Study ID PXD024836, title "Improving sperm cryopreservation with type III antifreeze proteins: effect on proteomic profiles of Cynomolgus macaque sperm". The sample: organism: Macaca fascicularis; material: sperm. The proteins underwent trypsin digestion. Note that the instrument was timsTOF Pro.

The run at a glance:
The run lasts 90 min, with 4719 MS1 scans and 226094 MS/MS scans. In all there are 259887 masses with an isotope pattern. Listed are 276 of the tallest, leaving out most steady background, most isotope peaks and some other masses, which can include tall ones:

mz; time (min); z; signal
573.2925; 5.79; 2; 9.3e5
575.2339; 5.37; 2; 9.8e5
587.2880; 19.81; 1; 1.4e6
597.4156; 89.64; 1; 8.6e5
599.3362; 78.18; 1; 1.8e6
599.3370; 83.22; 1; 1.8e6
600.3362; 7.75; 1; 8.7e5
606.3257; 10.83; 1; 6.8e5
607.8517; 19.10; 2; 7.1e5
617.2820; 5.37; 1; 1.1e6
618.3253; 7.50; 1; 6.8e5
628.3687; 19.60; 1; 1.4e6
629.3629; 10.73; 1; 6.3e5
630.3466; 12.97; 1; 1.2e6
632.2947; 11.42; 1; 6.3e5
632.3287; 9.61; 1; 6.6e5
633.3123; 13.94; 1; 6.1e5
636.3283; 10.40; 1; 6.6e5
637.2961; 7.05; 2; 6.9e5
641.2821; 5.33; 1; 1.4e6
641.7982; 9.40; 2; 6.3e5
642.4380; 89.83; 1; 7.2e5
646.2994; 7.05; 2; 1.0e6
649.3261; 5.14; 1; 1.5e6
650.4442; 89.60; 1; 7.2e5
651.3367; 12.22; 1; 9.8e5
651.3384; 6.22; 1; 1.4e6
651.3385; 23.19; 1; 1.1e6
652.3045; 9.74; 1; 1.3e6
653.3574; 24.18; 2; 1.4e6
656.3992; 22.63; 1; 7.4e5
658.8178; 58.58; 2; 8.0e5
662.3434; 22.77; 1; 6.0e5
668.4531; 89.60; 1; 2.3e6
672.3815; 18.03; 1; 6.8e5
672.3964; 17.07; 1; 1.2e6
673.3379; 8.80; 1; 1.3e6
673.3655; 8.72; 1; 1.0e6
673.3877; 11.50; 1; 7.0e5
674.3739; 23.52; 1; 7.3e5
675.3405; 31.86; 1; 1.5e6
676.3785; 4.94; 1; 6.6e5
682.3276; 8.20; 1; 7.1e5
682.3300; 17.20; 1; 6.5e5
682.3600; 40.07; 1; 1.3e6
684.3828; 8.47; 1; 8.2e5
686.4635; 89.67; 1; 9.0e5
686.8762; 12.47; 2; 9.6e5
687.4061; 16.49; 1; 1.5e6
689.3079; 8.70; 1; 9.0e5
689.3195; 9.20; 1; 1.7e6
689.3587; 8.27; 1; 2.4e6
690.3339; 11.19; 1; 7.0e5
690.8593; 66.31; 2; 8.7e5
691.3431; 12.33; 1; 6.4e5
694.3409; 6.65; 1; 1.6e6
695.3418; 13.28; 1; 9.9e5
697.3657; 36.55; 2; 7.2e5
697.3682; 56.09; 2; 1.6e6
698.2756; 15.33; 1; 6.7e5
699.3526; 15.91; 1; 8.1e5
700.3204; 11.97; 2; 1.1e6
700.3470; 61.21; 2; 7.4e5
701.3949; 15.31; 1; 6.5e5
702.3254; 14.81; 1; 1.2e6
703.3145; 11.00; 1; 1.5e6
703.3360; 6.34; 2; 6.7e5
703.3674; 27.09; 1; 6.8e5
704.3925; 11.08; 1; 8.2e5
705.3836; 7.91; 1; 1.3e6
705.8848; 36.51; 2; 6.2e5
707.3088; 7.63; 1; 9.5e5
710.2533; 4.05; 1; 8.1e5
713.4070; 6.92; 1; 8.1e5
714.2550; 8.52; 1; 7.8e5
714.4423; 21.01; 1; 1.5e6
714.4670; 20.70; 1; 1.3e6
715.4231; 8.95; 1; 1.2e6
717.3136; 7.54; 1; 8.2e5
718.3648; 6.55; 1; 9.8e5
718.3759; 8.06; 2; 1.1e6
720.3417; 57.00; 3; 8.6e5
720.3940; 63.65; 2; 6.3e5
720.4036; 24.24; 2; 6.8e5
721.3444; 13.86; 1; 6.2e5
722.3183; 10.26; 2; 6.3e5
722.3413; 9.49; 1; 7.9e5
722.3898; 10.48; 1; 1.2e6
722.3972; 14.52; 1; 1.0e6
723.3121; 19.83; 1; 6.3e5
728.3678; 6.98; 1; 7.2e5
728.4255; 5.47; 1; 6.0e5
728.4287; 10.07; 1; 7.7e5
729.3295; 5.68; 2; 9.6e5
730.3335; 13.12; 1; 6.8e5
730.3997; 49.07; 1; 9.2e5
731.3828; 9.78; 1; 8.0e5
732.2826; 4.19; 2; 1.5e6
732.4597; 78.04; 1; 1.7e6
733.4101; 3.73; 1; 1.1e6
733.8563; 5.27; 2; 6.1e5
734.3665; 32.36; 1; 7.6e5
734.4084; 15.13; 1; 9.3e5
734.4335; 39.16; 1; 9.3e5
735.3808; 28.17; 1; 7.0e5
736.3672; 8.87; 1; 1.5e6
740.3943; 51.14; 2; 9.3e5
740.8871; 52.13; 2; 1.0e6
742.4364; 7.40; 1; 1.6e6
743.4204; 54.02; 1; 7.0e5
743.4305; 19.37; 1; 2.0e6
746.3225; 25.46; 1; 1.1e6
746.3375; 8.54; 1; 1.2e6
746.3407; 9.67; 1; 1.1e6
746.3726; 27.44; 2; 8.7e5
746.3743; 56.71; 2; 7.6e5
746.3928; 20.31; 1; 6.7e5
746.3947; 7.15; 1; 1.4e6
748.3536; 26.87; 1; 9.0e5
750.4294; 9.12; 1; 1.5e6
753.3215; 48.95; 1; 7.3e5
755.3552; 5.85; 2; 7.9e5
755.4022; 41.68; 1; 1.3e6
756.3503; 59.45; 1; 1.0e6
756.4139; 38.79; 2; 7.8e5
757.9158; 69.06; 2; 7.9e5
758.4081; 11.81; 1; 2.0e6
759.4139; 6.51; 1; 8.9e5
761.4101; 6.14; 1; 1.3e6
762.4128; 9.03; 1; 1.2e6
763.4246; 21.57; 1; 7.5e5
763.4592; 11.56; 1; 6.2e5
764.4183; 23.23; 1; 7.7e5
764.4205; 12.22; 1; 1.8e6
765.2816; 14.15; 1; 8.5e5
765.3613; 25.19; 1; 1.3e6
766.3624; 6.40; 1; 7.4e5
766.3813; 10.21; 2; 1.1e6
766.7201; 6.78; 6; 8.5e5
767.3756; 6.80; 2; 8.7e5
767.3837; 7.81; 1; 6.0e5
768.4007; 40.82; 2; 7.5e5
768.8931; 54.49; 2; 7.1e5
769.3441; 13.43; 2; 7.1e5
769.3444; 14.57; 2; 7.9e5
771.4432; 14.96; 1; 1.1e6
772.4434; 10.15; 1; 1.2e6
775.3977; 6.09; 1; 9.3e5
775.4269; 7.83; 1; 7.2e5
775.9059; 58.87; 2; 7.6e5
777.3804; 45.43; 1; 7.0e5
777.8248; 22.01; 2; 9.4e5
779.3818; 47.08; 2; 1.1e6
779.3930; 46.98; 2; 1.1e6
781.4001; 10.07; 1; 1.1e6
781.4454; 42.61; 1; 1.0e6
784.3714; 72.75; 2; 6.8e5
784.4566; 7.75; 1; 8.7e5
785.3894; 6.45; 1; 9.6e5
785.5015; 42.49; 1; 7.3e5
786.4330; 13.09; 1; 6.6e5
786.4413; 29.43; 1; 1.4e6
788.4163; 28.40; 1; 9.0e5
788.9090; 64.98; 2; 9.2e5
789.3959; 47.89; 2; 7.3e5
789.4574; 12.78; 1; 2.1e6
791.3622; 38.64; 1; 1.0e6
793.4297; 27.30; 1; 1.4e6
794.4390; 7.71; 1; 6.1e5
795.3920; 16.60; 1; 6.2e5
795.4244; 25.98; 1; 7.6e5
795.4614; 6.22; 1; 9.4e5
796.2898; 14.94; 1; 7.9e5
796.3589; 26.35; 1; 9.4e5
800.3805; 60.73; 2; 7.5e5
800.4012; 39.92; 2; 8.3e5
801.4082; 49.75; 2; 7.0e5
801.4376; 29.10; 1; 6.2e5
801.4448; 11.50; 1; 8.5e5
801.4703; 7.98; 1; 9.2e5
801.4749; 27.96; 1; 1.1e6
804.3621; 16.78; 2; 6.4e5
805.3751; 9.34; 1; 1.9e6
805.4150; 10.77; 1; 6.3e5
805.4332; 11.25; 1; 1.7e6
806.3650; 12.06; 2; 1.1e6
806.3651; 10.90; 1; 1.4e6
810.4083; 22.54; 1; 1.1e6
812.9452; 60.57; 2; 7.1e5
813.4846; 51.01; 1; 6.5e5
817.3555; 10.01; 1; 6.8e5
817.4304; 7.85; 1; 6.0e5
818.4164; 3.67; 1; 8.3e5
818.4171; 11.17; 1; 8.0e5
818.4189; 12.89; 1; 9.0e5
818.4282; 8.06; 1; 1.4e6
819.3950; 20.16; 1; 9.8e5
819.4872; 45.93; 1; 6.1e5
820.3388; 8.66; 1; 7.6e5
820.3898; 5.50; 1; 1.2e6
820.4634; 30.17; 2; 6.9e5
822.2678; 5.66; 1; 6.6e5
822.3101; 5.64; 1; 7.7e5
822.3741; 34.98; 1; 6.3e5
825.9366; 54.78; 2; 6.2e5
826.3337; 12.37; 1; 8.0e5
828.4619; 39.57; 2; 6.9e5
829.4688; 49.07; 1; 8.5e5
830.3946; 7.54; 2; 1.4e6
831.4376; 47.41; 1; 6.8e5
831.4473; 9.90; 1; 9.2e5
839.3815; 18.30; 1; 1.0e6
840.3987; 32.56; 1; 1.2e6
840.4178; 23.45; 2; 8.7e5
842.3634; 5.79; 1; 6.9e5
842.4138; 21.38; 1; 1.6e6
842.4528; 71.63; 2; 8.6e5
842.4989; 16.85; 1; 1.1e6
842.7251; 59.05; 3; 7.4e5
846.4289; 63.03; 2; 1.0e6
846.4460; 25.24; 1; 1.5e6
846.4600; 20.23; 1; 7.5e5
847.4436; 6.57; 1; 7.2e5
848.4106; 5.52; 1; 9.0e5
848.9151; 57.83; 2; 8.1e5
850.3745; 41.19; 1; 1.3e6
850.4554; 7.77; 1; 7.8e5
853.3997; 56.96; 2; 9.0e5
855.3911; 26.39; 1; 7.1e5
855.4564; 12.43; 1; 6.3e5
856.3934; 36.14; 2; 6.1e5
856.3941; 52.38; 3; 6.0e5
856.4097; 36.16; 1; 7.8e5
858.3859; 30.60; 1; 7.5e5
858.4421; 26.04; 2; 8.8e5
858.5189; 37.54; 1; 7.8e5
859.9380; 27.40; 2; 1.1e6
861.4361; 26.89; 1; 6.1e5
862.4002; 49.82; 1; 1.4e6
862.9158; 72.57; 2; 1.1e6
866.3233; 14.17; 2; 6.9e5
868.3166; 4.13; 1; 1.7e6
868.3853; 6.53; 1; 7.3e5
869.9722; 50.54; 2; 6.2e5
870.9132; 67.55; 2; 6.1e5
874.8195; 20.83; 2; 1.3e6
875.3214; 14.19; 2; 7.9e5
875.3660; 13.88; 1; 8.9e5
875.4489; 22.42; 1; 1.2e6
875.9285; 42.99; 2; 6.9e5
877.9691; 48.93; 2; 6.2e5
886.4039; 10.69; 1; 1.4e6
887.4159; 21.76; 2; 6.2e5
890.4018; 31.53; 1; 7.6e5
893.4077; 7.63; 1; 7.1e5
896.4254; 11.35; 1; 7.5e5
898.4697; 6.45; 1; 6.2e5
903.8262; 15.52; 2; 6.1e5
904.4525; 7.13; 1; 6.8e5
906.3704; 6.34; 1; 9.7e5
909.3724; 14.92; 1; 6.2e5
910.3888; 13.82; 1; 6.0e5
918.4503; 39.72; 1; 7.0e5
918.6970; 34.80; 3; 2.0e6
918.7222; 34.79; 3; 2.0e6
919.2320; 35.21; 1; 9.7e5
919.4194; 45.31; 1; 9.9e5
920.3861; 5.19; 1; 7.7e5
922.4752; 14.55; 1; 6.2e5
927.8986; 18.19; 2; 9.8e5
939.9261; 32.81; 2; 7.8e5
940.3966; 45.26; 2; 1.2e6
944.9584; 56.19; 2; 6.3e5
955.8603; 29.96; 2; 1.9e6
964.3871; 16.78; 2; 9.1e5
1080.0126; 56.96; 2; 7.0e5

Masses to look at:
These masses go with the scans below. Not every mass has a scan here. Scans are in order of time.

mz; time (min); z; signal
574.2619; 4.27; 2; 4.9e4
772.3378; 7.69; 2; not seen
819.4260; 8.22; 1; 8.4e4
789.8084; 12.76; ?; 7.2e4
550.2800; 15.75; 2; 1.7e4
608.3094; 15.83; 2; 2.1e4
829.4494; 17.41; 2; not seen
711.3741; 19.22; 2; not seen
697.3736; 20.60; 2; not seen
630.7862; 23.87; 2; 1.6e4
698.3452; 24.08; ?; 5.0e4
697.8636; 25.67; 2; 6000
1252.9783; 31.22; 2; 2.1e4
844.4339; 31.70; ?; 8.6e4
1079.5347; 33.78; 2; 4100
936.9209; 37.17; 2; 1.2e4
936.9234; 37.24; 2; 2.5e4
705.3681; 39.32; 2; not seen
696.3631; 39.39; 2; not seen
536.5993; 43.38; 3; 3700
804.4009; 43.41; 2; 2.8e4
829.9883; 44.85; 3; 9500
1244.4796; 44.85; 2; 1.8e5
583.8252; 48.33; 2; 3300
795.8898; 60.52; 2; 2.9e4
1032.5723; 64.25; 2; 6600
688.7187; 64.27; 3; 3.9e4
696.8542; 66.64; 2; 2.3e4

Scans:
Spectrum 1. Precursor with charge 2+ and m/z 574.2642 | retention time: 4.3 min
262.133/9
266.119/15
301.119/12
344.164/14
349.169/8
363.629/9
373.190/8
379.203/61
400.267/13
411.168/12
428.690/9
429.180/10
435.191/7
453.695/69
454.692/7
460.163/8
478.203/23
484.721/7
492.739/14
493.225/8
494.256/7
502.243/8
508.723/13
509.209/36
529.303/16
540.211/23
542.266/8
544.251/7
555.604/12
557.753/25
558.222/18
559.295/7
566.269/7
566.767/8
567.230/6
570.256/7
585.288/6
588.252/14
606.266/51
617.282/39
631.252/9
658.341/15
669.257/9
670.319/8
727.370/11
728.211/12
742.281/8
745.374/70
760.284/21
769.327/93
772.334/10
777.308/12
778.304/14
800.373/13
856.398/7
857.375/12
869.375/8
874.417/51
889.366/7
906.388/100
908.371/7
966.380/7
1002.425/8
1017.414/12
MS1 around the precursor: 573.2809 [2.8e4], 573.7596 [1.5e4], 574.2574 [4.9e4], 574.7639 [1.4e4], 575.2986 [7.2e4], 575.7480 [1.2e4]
Fragment annotation: y2+ at 262.133 | y3+ at 349.169 | y4+ at 478.203 | y5+ at 606.266 | y6+ at 769.327 | y7+ at 906.388 | y7++ at 453.695 | b3+ at 379.203 | b4+ at 542.266 | b5+ at 670.319 | y5-H2O+ at 588.252 | y7-NH3+ at 889.366 | y8-NH3+ at 1017.414 | y8-H2O++ at 508.723 | y8-NH3++ at 509.209 | b7-NH3+ at 869.375 | b7-NH3++ at 435.191 | int(QH) at 266.119 | int(QHY) at 429.180 | int(QESD) at 460.163 | int(HYQE) at 558.222
Assignment: LQHYQESDK
Confidence in the match: 99%

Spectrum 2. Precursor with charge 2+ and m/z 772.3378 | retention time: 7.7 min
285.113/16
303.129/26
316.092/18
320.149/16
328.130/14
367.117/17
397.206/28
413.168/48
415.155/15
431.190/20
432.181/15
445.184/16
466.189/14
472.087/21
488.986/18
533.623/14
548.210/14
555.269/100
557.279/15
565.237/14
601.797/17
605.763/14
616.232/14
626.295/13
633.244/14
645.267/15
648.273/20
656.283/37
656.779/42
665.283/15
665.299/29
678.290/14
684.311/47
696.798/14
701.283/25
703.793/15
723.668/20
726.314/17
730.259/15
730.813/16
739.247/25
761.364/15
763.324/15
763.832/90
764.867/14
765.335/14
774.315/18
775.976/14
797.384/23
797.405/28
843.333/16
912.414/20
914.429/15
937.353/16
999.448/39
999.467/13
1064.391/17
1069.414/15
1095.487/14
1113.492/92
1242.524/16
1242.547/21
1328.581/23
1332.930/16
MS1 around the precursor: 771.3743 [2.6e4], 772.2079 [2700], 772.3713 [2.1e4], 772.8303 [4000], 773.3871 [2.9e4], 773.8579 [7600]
Fragment annotation: y3+ at 397.206 | y5+ at 555.269 | y6+ at 684.311 | y7+ at 797.405 | y8+ at 912.414 | y9+ at 999.467 | y10+ at 1113.492 | y12+ at 1328.581 | b3+ at 303.129 | b4+ at 431.190 | y10-H2O+ at 1095.487 | y12-NH3++ at 656.283 | b3-H2O+ at 285.113 | b4-H2O+ at 413.168 | b7-NH3+ at 730.259 | b8-NH3+ at 843.333 | prec-H2O++ at 763.324 | prec-NH3++ at 763.832 | y12-NH3++ iso1 at 656.779
Assignment: NTSQNSDLEGTSYK
Confidence in the match: 99%

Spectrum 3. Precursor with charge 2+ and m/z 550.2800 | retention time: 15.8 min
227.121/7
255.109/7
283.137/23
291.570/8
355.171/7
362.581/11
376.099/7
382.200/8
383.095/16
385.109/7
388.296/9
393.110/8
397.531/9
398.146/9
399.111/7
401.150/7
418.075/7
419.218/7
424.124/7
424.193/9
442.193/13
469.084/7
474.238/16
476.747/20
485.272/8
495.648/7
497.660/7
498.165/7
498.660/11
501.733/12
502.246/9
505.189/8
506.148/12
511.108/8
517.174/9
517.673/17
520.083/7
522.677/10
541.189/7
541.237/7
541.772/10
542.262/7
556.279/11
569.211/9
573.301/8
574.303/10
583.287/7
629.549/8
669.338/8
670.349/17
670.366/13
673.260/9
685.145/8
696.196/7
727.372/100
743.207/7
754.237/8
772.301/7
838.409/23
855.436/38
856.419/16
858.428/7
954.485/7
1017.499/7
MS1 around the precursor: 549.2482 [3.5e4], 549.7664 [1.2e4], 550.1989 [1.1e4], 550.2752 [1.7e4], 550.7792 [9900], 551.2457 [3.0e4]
Fragment annotation: y5+ at 474.238 | y6+ at 573.301 | y7+ at 670.366 | y8+ at 727.372 | y9+ at 855.436 | y10++ at 476.747 | y6-NH3+ at 556.279 | y9-NH3+ at 838.409 | b2-H2O+ at 227.121 | b3-H2O+ at 355.171 | prec-NH3++ at 541.772 | int(PQG) at 283.137
Assignment: FPQGPVGGANR
Confidence in the match: 99%

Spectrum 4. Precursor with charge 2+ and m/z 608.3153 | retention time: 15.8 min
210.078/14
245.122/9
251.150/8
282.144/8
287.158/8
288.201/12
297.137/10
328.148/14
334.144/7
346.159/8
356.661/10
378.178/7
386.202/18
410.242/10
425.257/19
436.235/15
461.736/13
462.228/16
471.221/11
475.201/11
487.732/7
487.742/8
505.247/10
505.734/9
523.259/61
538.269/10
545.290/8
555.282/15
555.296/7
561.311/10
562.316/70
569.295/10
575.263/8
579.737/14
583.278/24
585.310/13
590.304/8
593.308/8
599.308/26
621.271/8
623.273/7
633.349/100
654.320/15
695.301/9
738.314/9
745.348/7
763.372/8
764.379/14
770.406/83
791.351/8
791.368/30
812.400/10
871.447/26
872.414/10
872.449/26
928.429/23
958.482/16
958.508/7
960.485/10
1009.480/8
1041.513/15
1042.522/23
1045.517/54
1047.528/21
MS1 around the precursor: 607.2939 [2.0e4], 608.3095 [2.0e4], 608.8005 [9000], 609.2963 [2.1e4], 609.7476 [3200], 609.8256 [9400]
Fragment annotation: y2+ at 288.201 | y3+ at 425.257 | y4+ at 562.316 | y5+ at 633.349 | y6+ at 770.406 | y7+ at 871.447 | y7++ at 436.235 | y8+ at 958.508 | y9+ at 1045.517 | y9++ at 523.259 | b6+ at 583.278 | b7+ at 654.320 | b8+ at 791.368 | b9+ at 928.429 | b10+ at 1041.513 | y4-NH3+ at 545.290 | a6+ at 555.282 | a8+ at 763.372 | prec-H2O++ at 599.308 | int(HL) at 251.150 | int(HAH) at 346.159 | y7+ iso1 at 872.449
Assignment: GISSTHAHHLR
Confidence in the match: 99%

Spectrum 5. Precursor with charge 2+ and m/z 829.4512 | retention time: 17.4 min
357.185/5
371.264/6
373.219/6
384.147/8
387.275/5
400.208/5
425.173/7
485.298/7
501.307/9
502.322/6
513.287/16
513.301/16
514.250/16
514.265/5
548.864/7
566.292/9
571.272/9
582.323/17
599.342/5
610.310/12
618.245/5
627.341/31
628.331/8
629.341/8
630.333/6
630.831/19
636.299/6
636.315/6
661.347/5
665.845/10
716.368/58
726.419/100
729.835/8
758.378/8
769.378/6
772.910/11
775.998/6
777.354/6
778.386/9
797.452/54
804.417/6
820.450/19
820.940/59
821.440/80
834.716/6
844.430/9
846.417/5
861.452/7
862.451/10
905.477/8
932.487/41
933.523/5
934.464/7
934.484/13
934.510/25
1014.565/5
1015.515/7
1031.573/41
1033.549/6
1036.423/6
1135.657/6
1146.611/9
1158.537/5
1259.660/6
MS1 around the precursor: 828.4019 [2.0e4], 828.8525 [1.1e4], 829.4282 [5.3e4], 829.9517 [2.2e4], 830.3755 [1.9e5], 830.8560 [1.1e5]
Fragment annotation: y3+ at 387.275 | y4+ at 501.307 | y6+ at 726.419 | y7+ at 797.452 | y8+ at 934.510 | y9+ at 1031.573 | y11+ at 1259.660 | y11++ at 630.333 | y12++ at 665.845 | y13++ at 716.368 | y14++ at 772.910 | b5+ at 513.301 | b6+ at 627.341 | b8+ at 861.452 | b9+ at 932.487 | b12++ at 636.315 | b6-NH3+ at 610.310 | b8-NH3+ at 844.430 | a6+ at 599.342 | prec-H2O++ at 820.450 | prec-NH3++ at 820.940 | prec-NH3++ iso1 at 821.440
Assignment: ILTANNPHAPQNIVR
Confidence in the match: 99%

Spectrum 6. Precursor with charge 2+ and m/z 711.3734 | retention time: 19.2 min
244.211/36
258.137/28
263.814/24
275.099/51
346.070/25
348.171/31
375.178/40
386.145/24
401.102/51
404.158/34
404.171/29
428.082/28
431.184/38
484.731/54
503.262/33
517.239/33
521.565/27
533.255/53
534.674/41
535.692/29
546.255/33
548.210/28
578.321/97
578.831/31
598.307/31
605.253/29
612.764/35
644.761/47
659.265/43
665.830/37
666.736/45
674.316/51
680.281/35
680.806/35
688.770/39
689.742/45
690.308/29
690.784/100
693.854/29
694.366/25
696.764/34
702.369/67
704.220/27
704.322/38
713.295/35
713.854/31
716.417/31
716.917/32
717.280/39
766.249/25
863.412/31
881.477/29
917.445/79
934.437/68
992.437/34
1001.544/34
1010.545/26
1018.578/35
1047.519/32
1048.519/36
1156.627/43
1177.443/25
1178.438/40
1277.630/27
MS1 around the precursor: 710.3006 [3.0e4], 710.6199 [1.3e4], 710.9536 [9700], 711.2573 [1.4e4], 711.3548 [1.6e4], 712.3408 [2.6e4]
Fragment annotation: y9+ at 1018.578 | y10++ at 578.321 | b3+ at 404.158 | b7+ at 863.412 | b8+ at 934.437 | b9+ at 1047.519 | y2-H2O+ at 258.137 | y9-NH3+ at 1001.544 | b3-H2O+ at 386.145 | prec-H2O++ at 702.369 | b9+ iso1 at 1048.519
Assignment: EHHFQAIALVEK
Confidence in the match: 90%

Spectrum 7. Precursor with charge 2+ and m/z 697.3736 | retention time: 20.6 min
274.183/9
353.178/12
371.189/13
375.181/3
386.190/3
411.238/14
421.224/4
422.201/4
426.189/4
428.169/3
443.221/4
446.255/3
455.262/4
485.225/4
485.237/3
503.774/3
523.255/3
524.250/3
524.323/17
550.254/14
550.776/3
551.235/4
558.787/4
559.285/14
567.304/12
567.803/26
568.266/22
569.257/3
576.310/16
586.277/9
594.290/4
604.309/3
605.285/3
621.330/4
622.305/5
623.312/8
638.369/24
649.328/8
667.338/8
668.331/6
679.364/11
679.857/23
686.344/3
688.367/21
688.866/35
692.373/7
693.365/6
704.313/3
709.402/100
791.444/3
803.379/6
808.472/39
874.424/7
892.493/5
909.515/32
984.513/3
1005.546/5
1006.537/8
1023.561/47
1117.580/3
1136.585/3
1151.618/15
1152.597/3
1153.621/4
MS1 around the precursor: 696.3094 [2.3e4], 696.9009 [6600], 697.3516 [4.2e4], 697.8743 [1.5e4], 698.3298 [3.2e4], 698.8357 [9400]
Fragment annotation: y2+ at 274.183 | y3+ at 411.238 | y4+ at 524.323 | y5+ at 638.369 | y6+ at 709.402 | y7+ at 808.472 | y8+ at 909.515 | y8++ at 455.262 | y9+ at 1023.561 | y10+ at 1151.618 | y10++ at 576.310 | b3+ at 371.189 | b4+ at 485.237 | b5+ at 586.277 | y6-NH3+ at 692.373 | y7-NH3+ at 791.444 | y8-NH3+ at 892.493 | y8-H2O++ at 446.255 | y9-H2O+ at 1005.546 | y9-NH3+ at 1006.537 | y9-NH3++ at 503.774 | y10-H2O++ at 567.304 | y10-NH3++ at 567.803 | b3-H2O+ at 353.178 | b5-H2O+ at 568.266 | b5-NH3+ at 569.257 | b6-H2O+ at 667.338 | prec-H2O++ at 688.367 | prec-NH3++ at 688.866 | int(QNTV) at 443.221
Assignment: ELQNTVANLHVR
Confidence in the match: 99%

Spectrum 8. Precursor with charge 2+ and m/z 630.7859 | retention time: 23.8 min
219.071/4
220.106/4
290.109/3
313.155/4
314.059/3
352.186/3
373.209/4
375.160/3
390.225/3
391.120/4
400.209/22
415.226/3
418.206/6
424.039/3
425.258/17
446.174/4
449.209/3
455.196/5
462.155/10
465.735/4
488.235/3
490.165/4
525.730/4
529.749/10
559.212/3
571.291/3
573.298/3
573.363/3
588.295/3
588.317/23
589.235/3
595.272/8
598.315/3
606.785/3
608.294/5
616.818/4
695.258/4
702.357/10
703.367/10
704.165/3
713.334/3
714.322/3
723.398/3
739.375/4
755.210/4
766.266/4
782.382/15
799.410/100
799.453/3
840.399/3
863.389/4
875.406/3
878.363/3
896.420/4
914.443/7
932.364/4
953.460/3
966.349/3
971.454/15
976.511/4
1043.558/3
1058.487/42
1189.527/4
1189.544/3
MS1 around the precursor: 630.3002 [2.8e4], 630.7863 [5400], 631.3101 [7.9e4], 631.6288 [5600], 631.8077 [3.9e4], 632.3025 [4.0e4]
Fragment annotation: y3+ at 425.258 | y4+ at 588.317 | y5+ at 702.357 | y6+ at 799.410 | y6++ at 400.209 | y7+ at 914.443 | y8+ at 971.454 | y9+ at 1058.487 | y9++ at 529.749 | y10+ at 1189.544 | y10++ at 595.272 | b3+ at 290.109 | b5+ at 462.155 | b6+ at 559.212 | y4-NH3+ at 571.291 | y6-NH3+ at 782.382 | y7-H2O+ at 896.420 | y7-NH3++ at 449.209 | y8-H2O+ at 953.460 | b9-NH3+ at 932.364 | int(PNY) at 375.160
Assignment: AMSGDPNYLHR
Confidence in the match: 99%

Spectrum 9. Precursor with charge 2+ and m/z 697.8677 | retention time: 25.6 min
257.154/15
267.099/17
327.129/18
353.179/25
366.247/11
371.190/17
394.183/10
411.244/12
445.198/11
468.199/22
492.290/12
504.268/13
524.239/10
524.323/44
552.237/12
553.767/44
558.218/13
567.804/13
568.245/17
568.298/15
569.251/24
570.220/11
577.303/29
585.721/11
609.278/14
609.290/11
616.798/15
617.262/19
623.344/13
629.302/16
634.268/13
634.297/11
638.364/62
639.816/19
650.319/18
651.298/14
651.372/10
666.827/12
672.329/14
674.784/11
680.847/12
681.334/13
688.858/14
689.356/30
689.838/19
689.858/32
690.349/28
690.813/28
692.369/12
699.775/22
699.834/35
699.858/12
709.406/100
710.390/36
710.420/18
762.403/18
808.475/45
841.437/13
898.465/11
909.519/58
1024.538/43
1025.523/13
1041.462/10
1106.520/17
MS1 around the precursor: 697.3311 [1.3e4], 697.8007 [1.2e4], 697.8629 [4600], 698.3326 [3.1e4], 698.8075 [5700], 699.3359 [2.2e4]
Compared with scan 7, the neutral mass is about 0.99 Da heavier. The peaks in common include scan 7's b3+, y3+, y4+, y5+, y6+, y7+ and y8+. Moved by the same mass: scan 7's y9+ to 1024.538.
Fragment annotation: y3+ at 411.244 | y4+ at 524.323 | y5+ at 638.364 | y6+ at 709.406 | y7+ at 808.475 | y8+ at 909.519 | y9+ at 1024.538 | b3+ at 371.190 | y2-NH3+ at 257.154 | y6-NH3+ at 692.369 | y9-NH3++ at 504.268 | y10-H2O++ at 567.804 | y10-NH3++ at 568.298 | b3-H2O+ at 353.179 | b4-H2O+ at 468.199 | b5-H2O+ at 569.251 | prec-H2O++ at 688.858 | prec-NH3++ at 689.356 | prec-NH3++ iso1 at 689.858
Assignment: ELQN(deam)TVANLHVR
Confidence in the match: 99%

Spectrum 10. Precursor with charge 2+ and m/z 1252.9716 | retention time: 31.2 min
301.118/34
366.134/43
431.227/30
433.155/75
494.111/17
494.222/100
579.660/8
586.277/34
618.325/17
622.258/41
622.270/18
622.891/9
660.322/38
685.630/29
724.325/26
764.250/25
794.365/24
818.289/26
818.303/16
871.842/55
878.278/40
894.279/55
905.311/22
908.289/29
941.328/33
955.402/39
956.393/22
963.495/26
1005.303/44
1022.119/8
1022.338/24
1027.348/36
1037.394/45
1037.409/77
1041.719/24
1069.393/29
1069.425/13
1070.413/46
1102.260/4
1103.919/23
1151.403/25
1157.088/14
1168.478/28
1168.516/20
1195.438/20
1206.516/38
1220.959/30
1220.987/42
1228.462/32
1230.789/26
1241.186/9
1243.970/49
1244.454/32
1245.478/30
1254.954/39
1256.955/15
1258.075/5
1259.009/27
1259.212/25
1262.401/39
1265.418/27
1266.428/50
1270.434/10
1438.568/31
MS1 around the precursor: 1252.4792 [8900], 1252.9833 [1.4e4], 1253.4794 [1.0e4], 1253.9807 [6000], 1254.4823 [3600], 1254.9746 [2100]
Fragment annotation: y4+ at 494.222 | y5+ at 622.270 | y7+ at 794.365 | y9+ at 1069.425 | y10+ at 1168.516 | y21++ at 1195.438 | b3+ at 301.118 | b8+ at 894.279 | b9+ at 1022.338 | b11+ at 1265.418 | y20-NH3++ at 1151.403 | b9-NH3+ at 1005.303 | prec-NH3++ at 1243.970 | b11+ iso1 at 1266.428
Assignment: NADMSEDMQQDAVDC(cam)ATQAM(ox)EK as its M+1 isotope
Confidence in the match: 55%
Alternatives: NADMSEDMQQ(deam)DAVDC(cam)ATQAM(ox)EK (confidence 10%); NADMSEDMQ(deam)QDAVDC(cam)ATQAM(ox)EK (confidence 10%); N(deam)ADMSEDMQQDAVDC(cam)ATQAM(ox)EK (confidence 5%); other (confidence 20%)

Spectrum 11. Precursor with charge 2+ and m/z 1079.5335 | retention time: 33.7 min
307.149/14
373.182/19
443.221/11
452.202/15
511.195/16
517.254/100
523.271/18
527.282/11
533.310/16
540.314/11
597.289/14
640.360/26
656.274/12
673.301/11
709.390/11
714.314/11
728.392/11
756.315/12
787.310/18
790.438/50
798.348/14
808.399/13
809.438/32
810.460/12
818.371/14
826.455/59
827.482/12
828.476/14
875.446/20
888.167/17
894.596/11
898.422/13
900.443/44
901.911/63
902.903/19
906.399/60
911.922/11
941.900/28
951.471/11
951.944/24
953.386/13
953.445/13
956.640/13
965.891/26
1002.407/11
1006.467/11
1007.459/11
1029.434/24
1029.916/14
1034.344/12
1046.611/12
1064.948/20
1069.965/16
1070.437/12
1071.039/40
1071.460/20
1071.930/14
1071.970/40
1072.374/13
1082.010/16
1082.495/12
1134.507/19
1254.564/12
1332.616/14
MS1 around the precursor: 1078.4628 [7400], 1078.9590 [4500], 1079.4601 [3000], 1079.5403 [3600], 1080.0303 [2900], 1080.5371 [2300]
Fragment annotation: y5+ at 517.254 | y9+ at 875.446 | y14+ at 1332.616 | y19++ at 900.443 | b7+ at 640.360 | b9+ at 826.455 | b8-H2O+ at 709.390 | prec-NH3++ at 1071.039
Assignment: TVGTPIASVPGSTN(deam)TGTVPGSEK
Confidence in the match: 55%
Alternatives: other (confidence 45%)

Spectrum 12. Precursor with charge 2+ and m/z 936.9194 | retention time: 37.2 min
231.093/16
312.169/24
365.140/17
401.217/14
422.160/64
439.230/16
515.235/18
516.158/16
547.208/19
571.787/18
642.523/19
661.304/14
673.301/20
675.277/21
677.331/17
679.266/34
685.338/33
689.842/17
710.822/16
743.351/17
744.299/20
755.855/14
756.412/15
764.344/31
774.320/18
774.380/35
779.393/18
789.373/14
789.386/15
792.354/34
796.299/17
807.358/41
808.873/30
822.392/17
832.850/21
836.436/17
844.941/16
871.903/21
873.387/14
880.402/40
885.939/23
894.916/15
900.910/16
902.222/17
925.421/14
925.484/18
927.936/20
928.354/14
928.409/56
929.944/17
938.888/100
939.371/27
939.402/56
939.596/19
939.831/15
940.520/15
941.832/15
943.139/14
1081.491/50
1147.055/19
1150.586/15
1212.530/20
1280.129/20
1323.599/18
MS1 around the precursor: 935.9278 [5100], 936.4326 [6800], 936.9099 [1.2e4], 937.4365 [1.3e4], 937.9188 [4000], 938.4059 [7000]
Fragment annotation: y2+ at 312.169 | y5+ at 661.304 | y6+ at 774.380 | y9+ at 1081.491 | y11+ at 1323.599 | b3+ at 365.140 | b4+ at 422.160 | b6+ at 679.266 | b7+ at 792.354 | b11+ at 1212.530 | b7-H2O+ at 774.320 | a7+ at 764.344 | prec-H2O++ at 927.936 | prec-NH3++ at 928.409
Assignment: NSYGQEISGYIDYAHR
Confidence in the match: 90%

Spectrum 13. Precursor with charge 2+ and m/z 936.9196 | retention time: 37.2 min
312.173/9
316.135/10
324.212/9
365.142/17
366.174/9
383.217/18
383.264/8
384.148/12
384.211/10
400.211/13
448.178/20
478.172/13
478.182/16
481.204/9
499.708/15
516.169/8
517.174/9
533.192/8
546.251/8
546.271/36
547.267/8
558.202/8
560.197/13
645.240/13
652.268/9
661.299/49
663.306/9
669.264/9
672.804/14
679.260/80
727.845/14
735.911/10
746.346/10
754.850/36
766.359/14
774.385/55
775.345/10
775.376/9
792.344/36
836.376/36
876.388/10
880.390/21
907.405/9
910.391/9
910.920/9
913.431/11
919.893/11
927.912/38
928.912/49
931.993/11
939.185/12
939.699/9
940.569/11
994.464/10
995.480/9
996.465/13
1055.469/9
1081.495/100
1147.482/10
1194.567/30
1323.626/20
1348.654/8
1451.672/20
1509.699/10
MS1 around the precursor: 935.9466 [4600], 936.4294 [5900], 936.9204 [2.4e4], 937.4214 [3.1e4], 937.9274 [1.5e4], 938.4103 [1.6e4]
Same precursor as scan 12 and at about the same time. The peaks in common include that scan's b3+, b6+, b7+, y2+, y5+, y6+, y9+ and y11+.
Fragment annotation: y2+ at 312.173 | y3+ at 383.217 | y4+ at 546.271 | y5+ at 661.299 | y6+ at 774.385 | y8+ at 994.464 | y9+ at 1081.495 | y10+ at 1194.567 | y11+ at 1323.626 | y12+ at 1451.672 | y13++ at 754.850 | y14++ at 836.376 | b3+ at 365.142 | b6+ at 679.260 | b7+ at 792.344 | y13-NH3++ at 746.346 | b5-NH3+ at 533.192 | prec-H2O++ at 927.912
Assignment: NSYGQEISGYIDYAHR
Confidence in the match: 99%

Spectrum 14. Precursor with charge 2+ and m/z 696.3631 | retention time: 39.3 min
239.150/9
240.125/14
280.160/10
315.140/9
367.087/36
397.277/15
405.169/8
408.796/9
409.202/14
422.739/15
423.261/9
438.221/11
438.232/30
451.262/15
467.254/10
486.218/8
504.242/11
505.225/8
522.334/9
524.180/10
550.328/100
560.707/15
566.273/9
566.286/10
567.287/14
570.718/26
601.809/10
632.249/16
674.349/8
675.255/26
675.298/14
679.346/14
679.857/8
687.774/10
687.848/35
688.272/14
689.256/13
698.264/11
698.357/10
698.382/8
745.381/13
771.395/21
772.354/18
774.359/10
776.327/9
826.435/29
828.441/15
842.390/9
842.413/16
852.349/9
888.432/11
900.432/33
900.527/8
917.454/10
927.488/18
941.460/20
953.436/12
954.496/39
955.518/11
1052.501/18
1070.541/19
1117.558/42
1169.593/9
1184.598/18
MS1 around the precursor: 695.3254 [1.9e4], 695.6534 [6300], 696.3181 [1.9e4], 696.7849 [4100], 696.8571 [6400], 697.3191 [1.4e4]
Fragment annotation: none made
Assignment: none found

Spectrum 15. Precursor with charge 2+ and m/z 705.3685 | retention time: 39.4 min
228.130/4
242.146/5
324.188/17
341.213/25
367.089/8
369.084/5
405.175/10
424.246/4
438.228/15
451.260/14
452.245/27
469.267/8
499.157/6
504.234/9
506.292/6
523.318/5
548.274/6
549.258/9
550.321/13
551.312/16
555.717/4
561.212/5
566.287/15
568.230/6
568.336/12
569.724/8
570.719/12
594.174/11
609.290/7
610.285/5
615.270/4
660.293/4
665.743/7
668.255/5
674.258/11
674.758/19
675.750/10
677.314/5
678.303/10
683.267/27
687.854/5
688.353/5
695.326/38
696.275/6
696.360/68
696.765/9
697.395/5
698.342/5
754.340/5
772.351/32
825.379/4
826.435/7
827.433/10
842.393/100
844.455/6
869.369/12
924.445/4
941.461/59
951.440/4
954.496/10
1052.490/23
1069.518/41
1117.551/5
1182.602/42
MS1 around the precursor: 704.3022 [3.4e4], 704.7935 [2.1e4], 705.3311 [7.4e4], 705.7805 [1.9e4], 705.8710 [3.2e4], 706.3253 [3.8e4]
Fragment annotation: y3+ at 438.228 | y4+ at 566.287 | y5+ at 695.326 | y6+ at 842.393 | y7+ at 941.461 | y8+ at 1069.518 | y9+ at 1182.602 | b2+ at 228.130 | b3+ at 341.213 | b4+ at 469.267 | b5+ at 568.336 | b7+ at 844.455 | y4-H2O+ at 548.274 | y4-NH3+ at 549.258 | y5-H2O+ at 677.314 | y5-NH3+ at 678.303 | y8-NH3+ at 1052.490 | b3-NH3+ at 324.188 | b4-H2O+ at 451.260 | b4-NH3+ at 452.245 | b5-H2O+ at 550.321 | b5-NH3+ at 551.312 | b6-H2O+ at 697.395 | b7-H2O+ at 826.435 | b8-H2O+ at 954.496 | b9-H2O+ at 1117.551 | prec-H2O++ at 696.360 | int(LQ) at 242.146 | int(FEQ) at 405.175 | int(FEQY) at 568.230
Assignment: QVLQVFEQYQK
Confidence in the match: 99%

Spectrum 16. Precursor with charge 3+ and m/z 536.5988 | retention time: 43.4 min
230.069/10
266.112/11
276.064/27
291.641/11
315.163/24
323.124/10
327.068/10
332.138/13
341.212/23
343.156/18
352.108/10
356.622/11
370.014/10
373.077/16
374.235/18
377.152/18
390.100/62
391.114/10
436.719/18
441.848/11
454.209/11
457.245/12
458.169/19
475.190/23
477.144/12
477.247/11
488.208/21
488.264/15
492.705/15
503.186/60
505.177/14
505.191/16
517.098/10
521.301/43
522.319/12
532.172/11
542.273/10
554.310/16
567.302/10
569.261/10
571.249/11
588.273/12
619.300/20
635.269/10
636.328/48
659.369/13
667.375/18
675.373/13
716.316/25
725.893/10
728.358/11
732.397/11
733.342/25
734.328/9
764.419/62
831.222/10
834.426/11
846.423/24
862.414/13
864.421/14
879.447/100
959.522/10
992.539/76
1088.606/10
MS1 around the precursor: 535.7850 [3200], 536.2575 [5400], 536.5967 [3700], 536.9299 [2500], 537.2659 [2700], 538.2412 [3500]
Fragment annotation: y3+ at 374.235 | y4+ at 521.301 | y5+ at 636.328 | y6+ at 764.419 | y7+ at 879.447 | y8+ at 992.539 | b2+ at 276.064 | b3+ at 390.100 | b4+ at 503.186 | y5-NH3+ at 619.300 | y7-NH3+ at 862.414 | b3-NH3+ at 373.077 | a4+ at 475.190 | int(NLL) at 341.212 | int(DNL) at 343.156
Assignment: C(cam)DNLLLDKDFNIK
Confidence in the match: 99%

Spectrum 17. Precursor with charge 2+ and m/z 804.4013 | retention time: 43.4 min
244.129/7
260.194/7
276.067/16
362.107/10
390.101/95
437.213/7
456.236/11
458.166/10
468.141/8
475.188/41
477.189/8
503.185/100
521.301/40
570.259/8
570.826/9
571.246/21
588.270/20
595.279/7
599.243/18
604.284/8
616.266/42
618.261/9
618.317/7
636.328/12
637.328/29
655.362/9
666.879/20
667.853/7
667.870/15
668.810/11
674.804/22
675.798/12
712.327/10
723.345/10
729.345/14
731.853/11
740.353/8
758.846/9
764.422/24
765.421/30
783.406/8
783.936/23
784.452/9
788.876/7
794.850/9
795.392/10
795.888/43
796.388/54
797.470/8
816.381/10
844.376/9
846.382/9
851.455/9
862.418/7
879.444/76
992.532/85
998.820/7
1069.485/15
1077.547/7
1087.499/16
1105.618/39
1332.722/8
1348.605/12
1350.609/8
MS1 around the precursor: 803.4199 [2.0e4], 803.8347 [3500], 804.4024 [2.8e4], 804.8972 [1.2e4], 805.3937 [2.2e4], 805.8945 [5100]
The same neutral mass as scan 16, at another charge and at about the same time. The peaks in common include scan 16's b3+, b4+, y4+, y5+, y6+, y7+ and y8+.
Fragment annotation: y2+ at 260.194 | y4+ at 521.301 | y5+ at 636.328 | y6+ at 764.422 | y7+ at 879.444 | y8+ at 992.532 | y9+ at 1105.618 | y11+ at 1332.722 | y11++ at 666.879 | b3+ at 390.101 | b4+ at 503.185 | b5+ at 616.266 | b6+ at 729.345 | b7+ at 844.376 | b9+ at 1087.499 | b11+ at 1348.605 | b11++ at 674.804 | y5-H2O+ at 618.317 | y7-NH3+ at 862.418 | b5-NH3+ at 599.243 | b6-NH3+ at 712.327 | b9-H2O+ at 1069.485 | a3+ at 362.107 | a4+ at 475.188 | a5+ at 588.270 | a7+ at 816.381 | prec-H2O++ at 795.392 | prec-NH3++ at 795.888 | int(DNLL) at 456.236 | prec-NH3++ iso1 at 796.388
Assignment: C(cam)DNLLLDKDFNIK
Confidence in the match: 99%

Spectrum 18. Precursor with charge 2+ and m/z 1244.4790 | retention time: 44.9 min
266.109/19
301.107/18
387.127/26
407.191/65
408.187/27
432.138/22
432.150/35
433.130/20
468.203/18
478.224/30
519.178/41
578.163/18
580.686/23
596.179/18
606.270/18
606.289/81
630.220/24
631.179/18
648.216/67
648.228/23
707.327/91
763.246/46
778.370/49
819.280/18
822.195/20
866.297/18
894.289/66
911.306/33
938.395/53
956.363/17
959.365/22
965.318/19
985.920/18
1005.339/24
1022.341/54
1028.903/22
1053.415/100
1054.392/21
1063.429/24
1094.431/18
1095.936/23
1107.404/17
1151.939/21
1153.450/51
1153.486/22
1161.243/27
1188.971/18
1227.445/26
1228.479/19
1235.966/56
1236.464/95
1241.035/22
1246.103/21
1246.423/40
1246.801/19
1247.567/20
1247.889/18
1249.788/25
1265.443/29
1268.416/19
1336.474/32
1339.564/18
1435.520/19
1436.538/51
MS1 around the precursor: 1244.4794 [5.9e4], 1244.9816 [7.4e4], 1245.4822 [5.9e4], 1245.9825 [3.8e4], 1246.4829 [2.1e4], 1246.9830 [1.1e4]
Fragment annotation: y3+ at 407.191 | y4+ at 478.224 | y5+ at 606.289 | y6+ at 707.327 | y7+ at 778.370 | y8+ at 938.395 | y9+ at 1053.415 | y18++ at 1028.903 | y19++ at 1094.431 | y20++ at 1151.939 | b3+ at 301.107 | b4+ at 432.150 | b5+ at 519.178 | b6+ at 648.228 | b7+ at 763.246 | b8+ at 894.289 | b9+ at 1022.341 | b11+ at 1265.443 | b12+ at 1336.474 | b13+ at 1435.520 | b6-H2O+ at 630.220 | b9-NH3+ at 1005.339 | prec-NH3++ at 1235.966 | prec-NH3++ iso1 at 1236.464
Assignment: NADMSEDMQQDAVDC(cam)ATQAMEK
Confidence in the match: 99%

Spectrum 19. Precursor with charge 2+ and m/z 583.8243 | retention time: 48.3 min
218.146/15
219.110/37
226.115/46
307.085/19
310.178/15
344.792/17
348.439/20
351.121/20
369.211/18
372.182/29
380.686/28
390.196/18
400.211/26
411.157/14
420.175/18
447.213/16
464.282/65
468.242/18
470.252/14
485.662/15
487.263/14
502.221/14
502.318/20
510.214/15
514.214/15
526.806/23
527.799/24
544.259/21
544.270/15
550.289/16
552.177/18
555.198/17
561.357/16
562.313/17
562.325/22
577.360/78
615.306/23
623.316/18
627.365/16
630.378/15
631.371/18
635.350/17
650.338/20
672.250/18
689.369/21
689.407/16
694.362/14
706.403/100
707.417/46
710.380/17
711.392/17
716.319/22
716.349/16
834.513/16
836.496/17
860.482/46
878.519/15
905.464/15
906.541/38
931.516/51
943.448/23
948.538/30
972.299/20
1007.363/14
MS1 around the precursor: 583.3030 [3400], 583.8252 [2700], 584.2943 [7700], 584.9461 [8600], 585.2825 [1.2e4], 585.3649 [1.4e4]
Fragment annotation: y4+ at 464.282 | y5+ at 577.360 | y6+ at 706.403 | y8+ at 948.538 | b2+ at 219.110 | y7-NH3+ at 860.482 | y8-NH3+ at 931.516 | int(AK(carb)E) at 372.182 | int(ELF) at 390.196
Assignment: AFAK(carb)ELFLGK
Confidence in the match: 40%
Alternatives: other (confidence 60%)

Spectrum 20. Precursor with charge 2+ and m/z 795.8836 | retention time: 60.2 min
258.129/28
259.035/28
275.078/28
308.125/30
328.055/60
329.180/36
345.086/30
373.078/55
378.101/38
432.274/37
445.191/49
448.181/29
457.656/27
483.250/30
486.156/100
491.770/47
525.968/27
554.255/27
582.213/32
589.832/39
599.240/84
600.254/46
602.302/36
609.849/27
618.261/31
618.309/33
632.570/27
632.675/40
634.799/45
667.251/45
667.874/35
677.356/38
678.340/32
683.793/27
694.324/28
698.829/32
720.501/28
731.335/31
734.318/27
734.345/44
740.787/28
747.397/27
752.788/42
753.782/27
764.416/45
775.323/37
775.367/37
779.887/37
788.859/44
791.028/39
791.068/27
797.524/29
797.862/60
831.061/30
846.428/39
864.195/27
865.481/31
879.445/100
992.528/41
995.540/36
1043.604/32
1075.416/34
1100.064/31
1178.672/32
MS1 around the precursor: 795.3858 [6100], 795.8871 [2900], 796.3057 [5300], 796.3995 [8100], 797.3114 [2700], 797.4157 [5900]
Compared with scan 16, the neutral mass is about 17.02 Da lighter. Shared peaks include that scan's y6+, y7+ and y8+. Shifted by that mass: scan 16's b2+ to 259.035, b3+ to 373.078, b4+ to 486.156.
Fragment annotation: y6+ at 764.416 | y7+ at 879.445 | y8+ at 992.528 | y10++ at 609.849 | b2+ at 259.035 | b3+ at 373.078 | b4+ at 486.156 | b5+ at 599.240 | y6-NH3+ at 747.397 | b5-NH3+ at 582.213 | a3+ at 345.086
Assignment: C(pyrocam)DNLLLDKDFNIK
Confidence in the match: 75%
Alternatives: other (confidence 25%)

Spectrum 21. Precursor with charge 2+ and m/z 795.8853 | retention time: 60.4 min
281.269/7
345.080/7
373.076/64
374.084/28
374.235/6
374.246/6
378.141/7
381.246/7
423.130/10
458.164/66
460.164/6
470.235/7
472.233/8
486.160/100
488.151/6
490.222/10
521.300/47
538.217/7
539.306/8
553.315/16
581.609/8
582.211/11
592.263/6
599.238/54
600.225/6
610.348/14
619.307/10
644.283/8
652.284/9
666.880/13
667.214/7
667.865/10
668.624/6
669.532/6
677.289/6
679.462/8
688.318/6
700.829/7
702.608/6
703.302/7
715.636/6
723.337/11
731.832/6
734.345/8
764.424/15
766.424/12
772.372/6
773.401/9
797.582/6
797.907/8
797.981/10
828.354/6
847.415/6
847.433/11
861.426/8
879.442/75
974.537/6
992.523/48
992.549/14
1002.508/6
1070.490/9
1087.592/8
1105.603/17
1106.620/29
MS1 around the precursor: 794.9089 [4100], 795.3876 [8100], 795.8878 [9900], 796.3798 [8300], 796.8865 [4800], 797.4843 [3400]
Against scan 16, this peptide measures about 17.02 Da lighter. The peaks in common include that scan's y3+, y4+, y6+, y7+ and y8+. Shifted by that mass: scan 16's b3+ to 373.076, b4+ to 486.160.
Fragment annotation: y3+ at 374.235 | y4+ at 521.300 | y6+ at 764.424 | y7+ at 879.442 | y8+ at 992.549 | y9+ at 1105.603 | y9++ at 553.315 | b3+ at 373.076 | b4+ at 486.160 | b5+ at 599.238 | b9+ at 1070.490 | y5-NH3+ at 619.307 | y7-H2O+ at 861.426 | y8-H2O+ at 974.537 | y9-H2O+ at 1087.592 | b5-NH3+ at 582.211 | a3+ at 345.080 | a4+ at 458.164 | int(LDKD) at 472.233 | int(DFNI) at 490.222
Assignment: C(cam)DN(-nh3)LLLDKDFNIK
Confidence in the match: 65%
Alternatives: other (confidence 35%)

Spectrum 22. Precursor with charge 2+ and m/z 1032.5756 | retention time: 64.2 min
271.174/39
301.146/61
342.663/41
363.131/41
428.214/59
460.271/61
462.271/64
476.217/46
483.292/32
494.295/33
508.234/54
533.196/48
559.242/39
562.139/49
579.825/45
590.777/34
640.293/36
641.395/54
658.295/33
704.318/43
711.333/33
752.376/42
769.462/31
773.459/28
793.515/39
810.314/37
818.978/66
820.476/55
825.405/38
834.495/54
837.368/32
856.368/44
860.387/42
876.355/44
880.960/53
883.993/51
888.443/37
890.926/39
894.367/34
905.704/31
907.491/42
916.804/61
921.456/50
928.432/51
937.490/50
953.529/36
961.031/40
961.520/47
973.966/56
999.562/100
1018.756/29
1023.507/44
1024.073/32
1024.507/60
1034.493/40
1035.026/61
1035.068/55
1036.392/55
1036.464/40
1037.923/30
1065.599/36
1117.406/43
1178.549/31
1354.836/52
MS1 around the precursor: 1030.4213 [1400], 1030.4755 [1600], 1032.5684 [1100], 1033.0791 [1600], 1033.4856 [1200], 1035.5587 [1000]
Fragment annotation: y4+ at 460.271 | y9+ at 999.562 | y15++ at 818.978 | b5+ at 428.214 | b7+ at 640.293 | b8+ at 711.333 | b10+ at 937.490 | b11+ at 1065.599 | prec-NH3++ at 1024.073
Assignment: AAGVEPDAILKPELLSAIEK
Confidence in the match: 90%

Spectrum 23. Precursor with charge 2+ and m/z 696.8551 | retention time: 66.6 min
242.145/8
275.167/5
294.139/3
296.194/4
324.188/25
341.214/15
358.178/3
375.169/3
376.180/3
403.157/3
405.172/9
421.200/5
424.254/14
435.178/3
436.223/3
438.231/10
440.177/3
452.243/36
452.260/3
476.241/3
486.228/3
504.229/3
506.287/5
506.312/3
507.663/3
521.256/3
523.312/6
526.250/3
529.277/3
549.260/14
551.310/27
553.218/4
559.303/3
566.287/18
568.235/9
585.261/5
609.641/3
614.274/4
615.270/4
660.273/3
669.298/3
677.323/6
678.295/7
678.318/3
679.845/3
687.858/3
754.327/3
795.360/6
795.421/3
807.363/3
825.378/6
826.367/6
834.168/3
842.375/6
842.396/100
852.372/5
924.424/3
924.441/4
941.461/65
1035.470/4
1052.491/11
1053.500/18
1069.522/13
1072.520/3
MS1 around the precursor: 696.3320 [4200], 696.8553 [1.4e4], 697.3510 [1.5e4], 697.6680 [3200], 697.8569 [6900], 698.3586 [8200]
Compared with scan 15, the neutral mass is about 17.03 Da lighter. Shared peaks include that scan's y3+, y4+, y6+, y7+ and y8+. Moved by the same mass: scan 15's b3+ to 324.188, b4+ to 452.243, b5+ to 551.310.
Fragment annotation: y2+ at 275.167 | y3+ at 438.231 | y4+ at 566.287 | y6+ at 842.396 | y7+ at 941.461 | y8+ at 1069.522 | b3+ at 324.188 | b4+ at 452.243 | b5+ at 551.310 | y3-NH3+ at 421.200 | y4-NH3+ at 549.260 | y5-H2O+ at 677.323 | y5-NH3+ at 678.295 | y7-NH3+ at 924.441 | y8-NH3+ at 1052.491 | a3+ at 296.194 | a4+ at 424.254 | int(LQ) at 242.145 | int(VLQ) at 341.214 | int(VFE) at 376.180 | int(FEQ) at 405.172 | int(FEQY) at 568.235
Assignment: (pyro)-QVLQVFEQYQK
Confidence in the match: 99%

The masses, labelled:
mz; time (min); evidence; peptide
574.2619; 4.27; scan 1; LQHYQESDK
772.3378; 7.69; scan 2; NTSQNSDLEGTSYK
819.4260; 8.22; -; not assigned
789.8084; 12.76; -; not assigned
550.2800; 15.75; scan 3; FPQGPVGGANR
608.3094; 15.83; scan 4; GISSTHAHHLR
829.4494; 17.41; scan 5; ILTANNPHAPQNIVR
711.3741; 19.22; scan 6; EHHFQAIALVEK
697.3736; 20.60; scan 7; ELQNTVANLHVR
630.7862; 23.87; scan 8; AMSGDPNYLHR
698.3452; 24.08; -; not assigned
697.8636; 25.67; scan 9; ELQN(deam)TVANLHVR
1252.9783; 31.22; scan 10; NADMSEDMQQDAVDC(cam)ATQAM(ox)EK as its M+1 isotope (modification uncertain)
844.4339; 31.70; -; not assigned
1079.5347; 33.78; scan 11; TVGTPIASVPGSTN(deam)TGTVPGSEK (uncertain)
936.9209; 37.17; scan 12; NSYGQEISGYIDYAHR
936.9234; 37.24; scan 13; NSYGQEISGYIDYAHR
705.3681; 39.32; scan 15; QVLQVFEQYQK
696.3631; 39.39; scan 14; not assigned
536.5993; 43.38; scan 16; C(cam)DNLLLDKDFNIK
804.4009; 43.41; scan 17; C(cam)DNLLLDKDFNIK
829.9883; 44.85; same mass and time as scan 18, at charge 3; NADMSEDMQQDAVDC(cam)ATQAMEK
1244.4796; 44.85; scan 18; NADMSEDMQQDAVDC(cam)ATQAMEK
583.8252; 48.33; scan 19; AFAK(carb)ELFLGK (only a guess)
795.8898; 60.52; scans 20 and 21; C(pyrocam)DNLLLDKDFNIK (uncertain)
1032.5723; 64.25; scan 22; AAGVEPDAILKPELLSAIEK
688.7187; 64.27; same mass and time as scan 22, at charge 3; AAGVEPDAILKPELLSAIEK
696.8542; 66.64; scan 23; (pyro)-QVLQVFEQYQK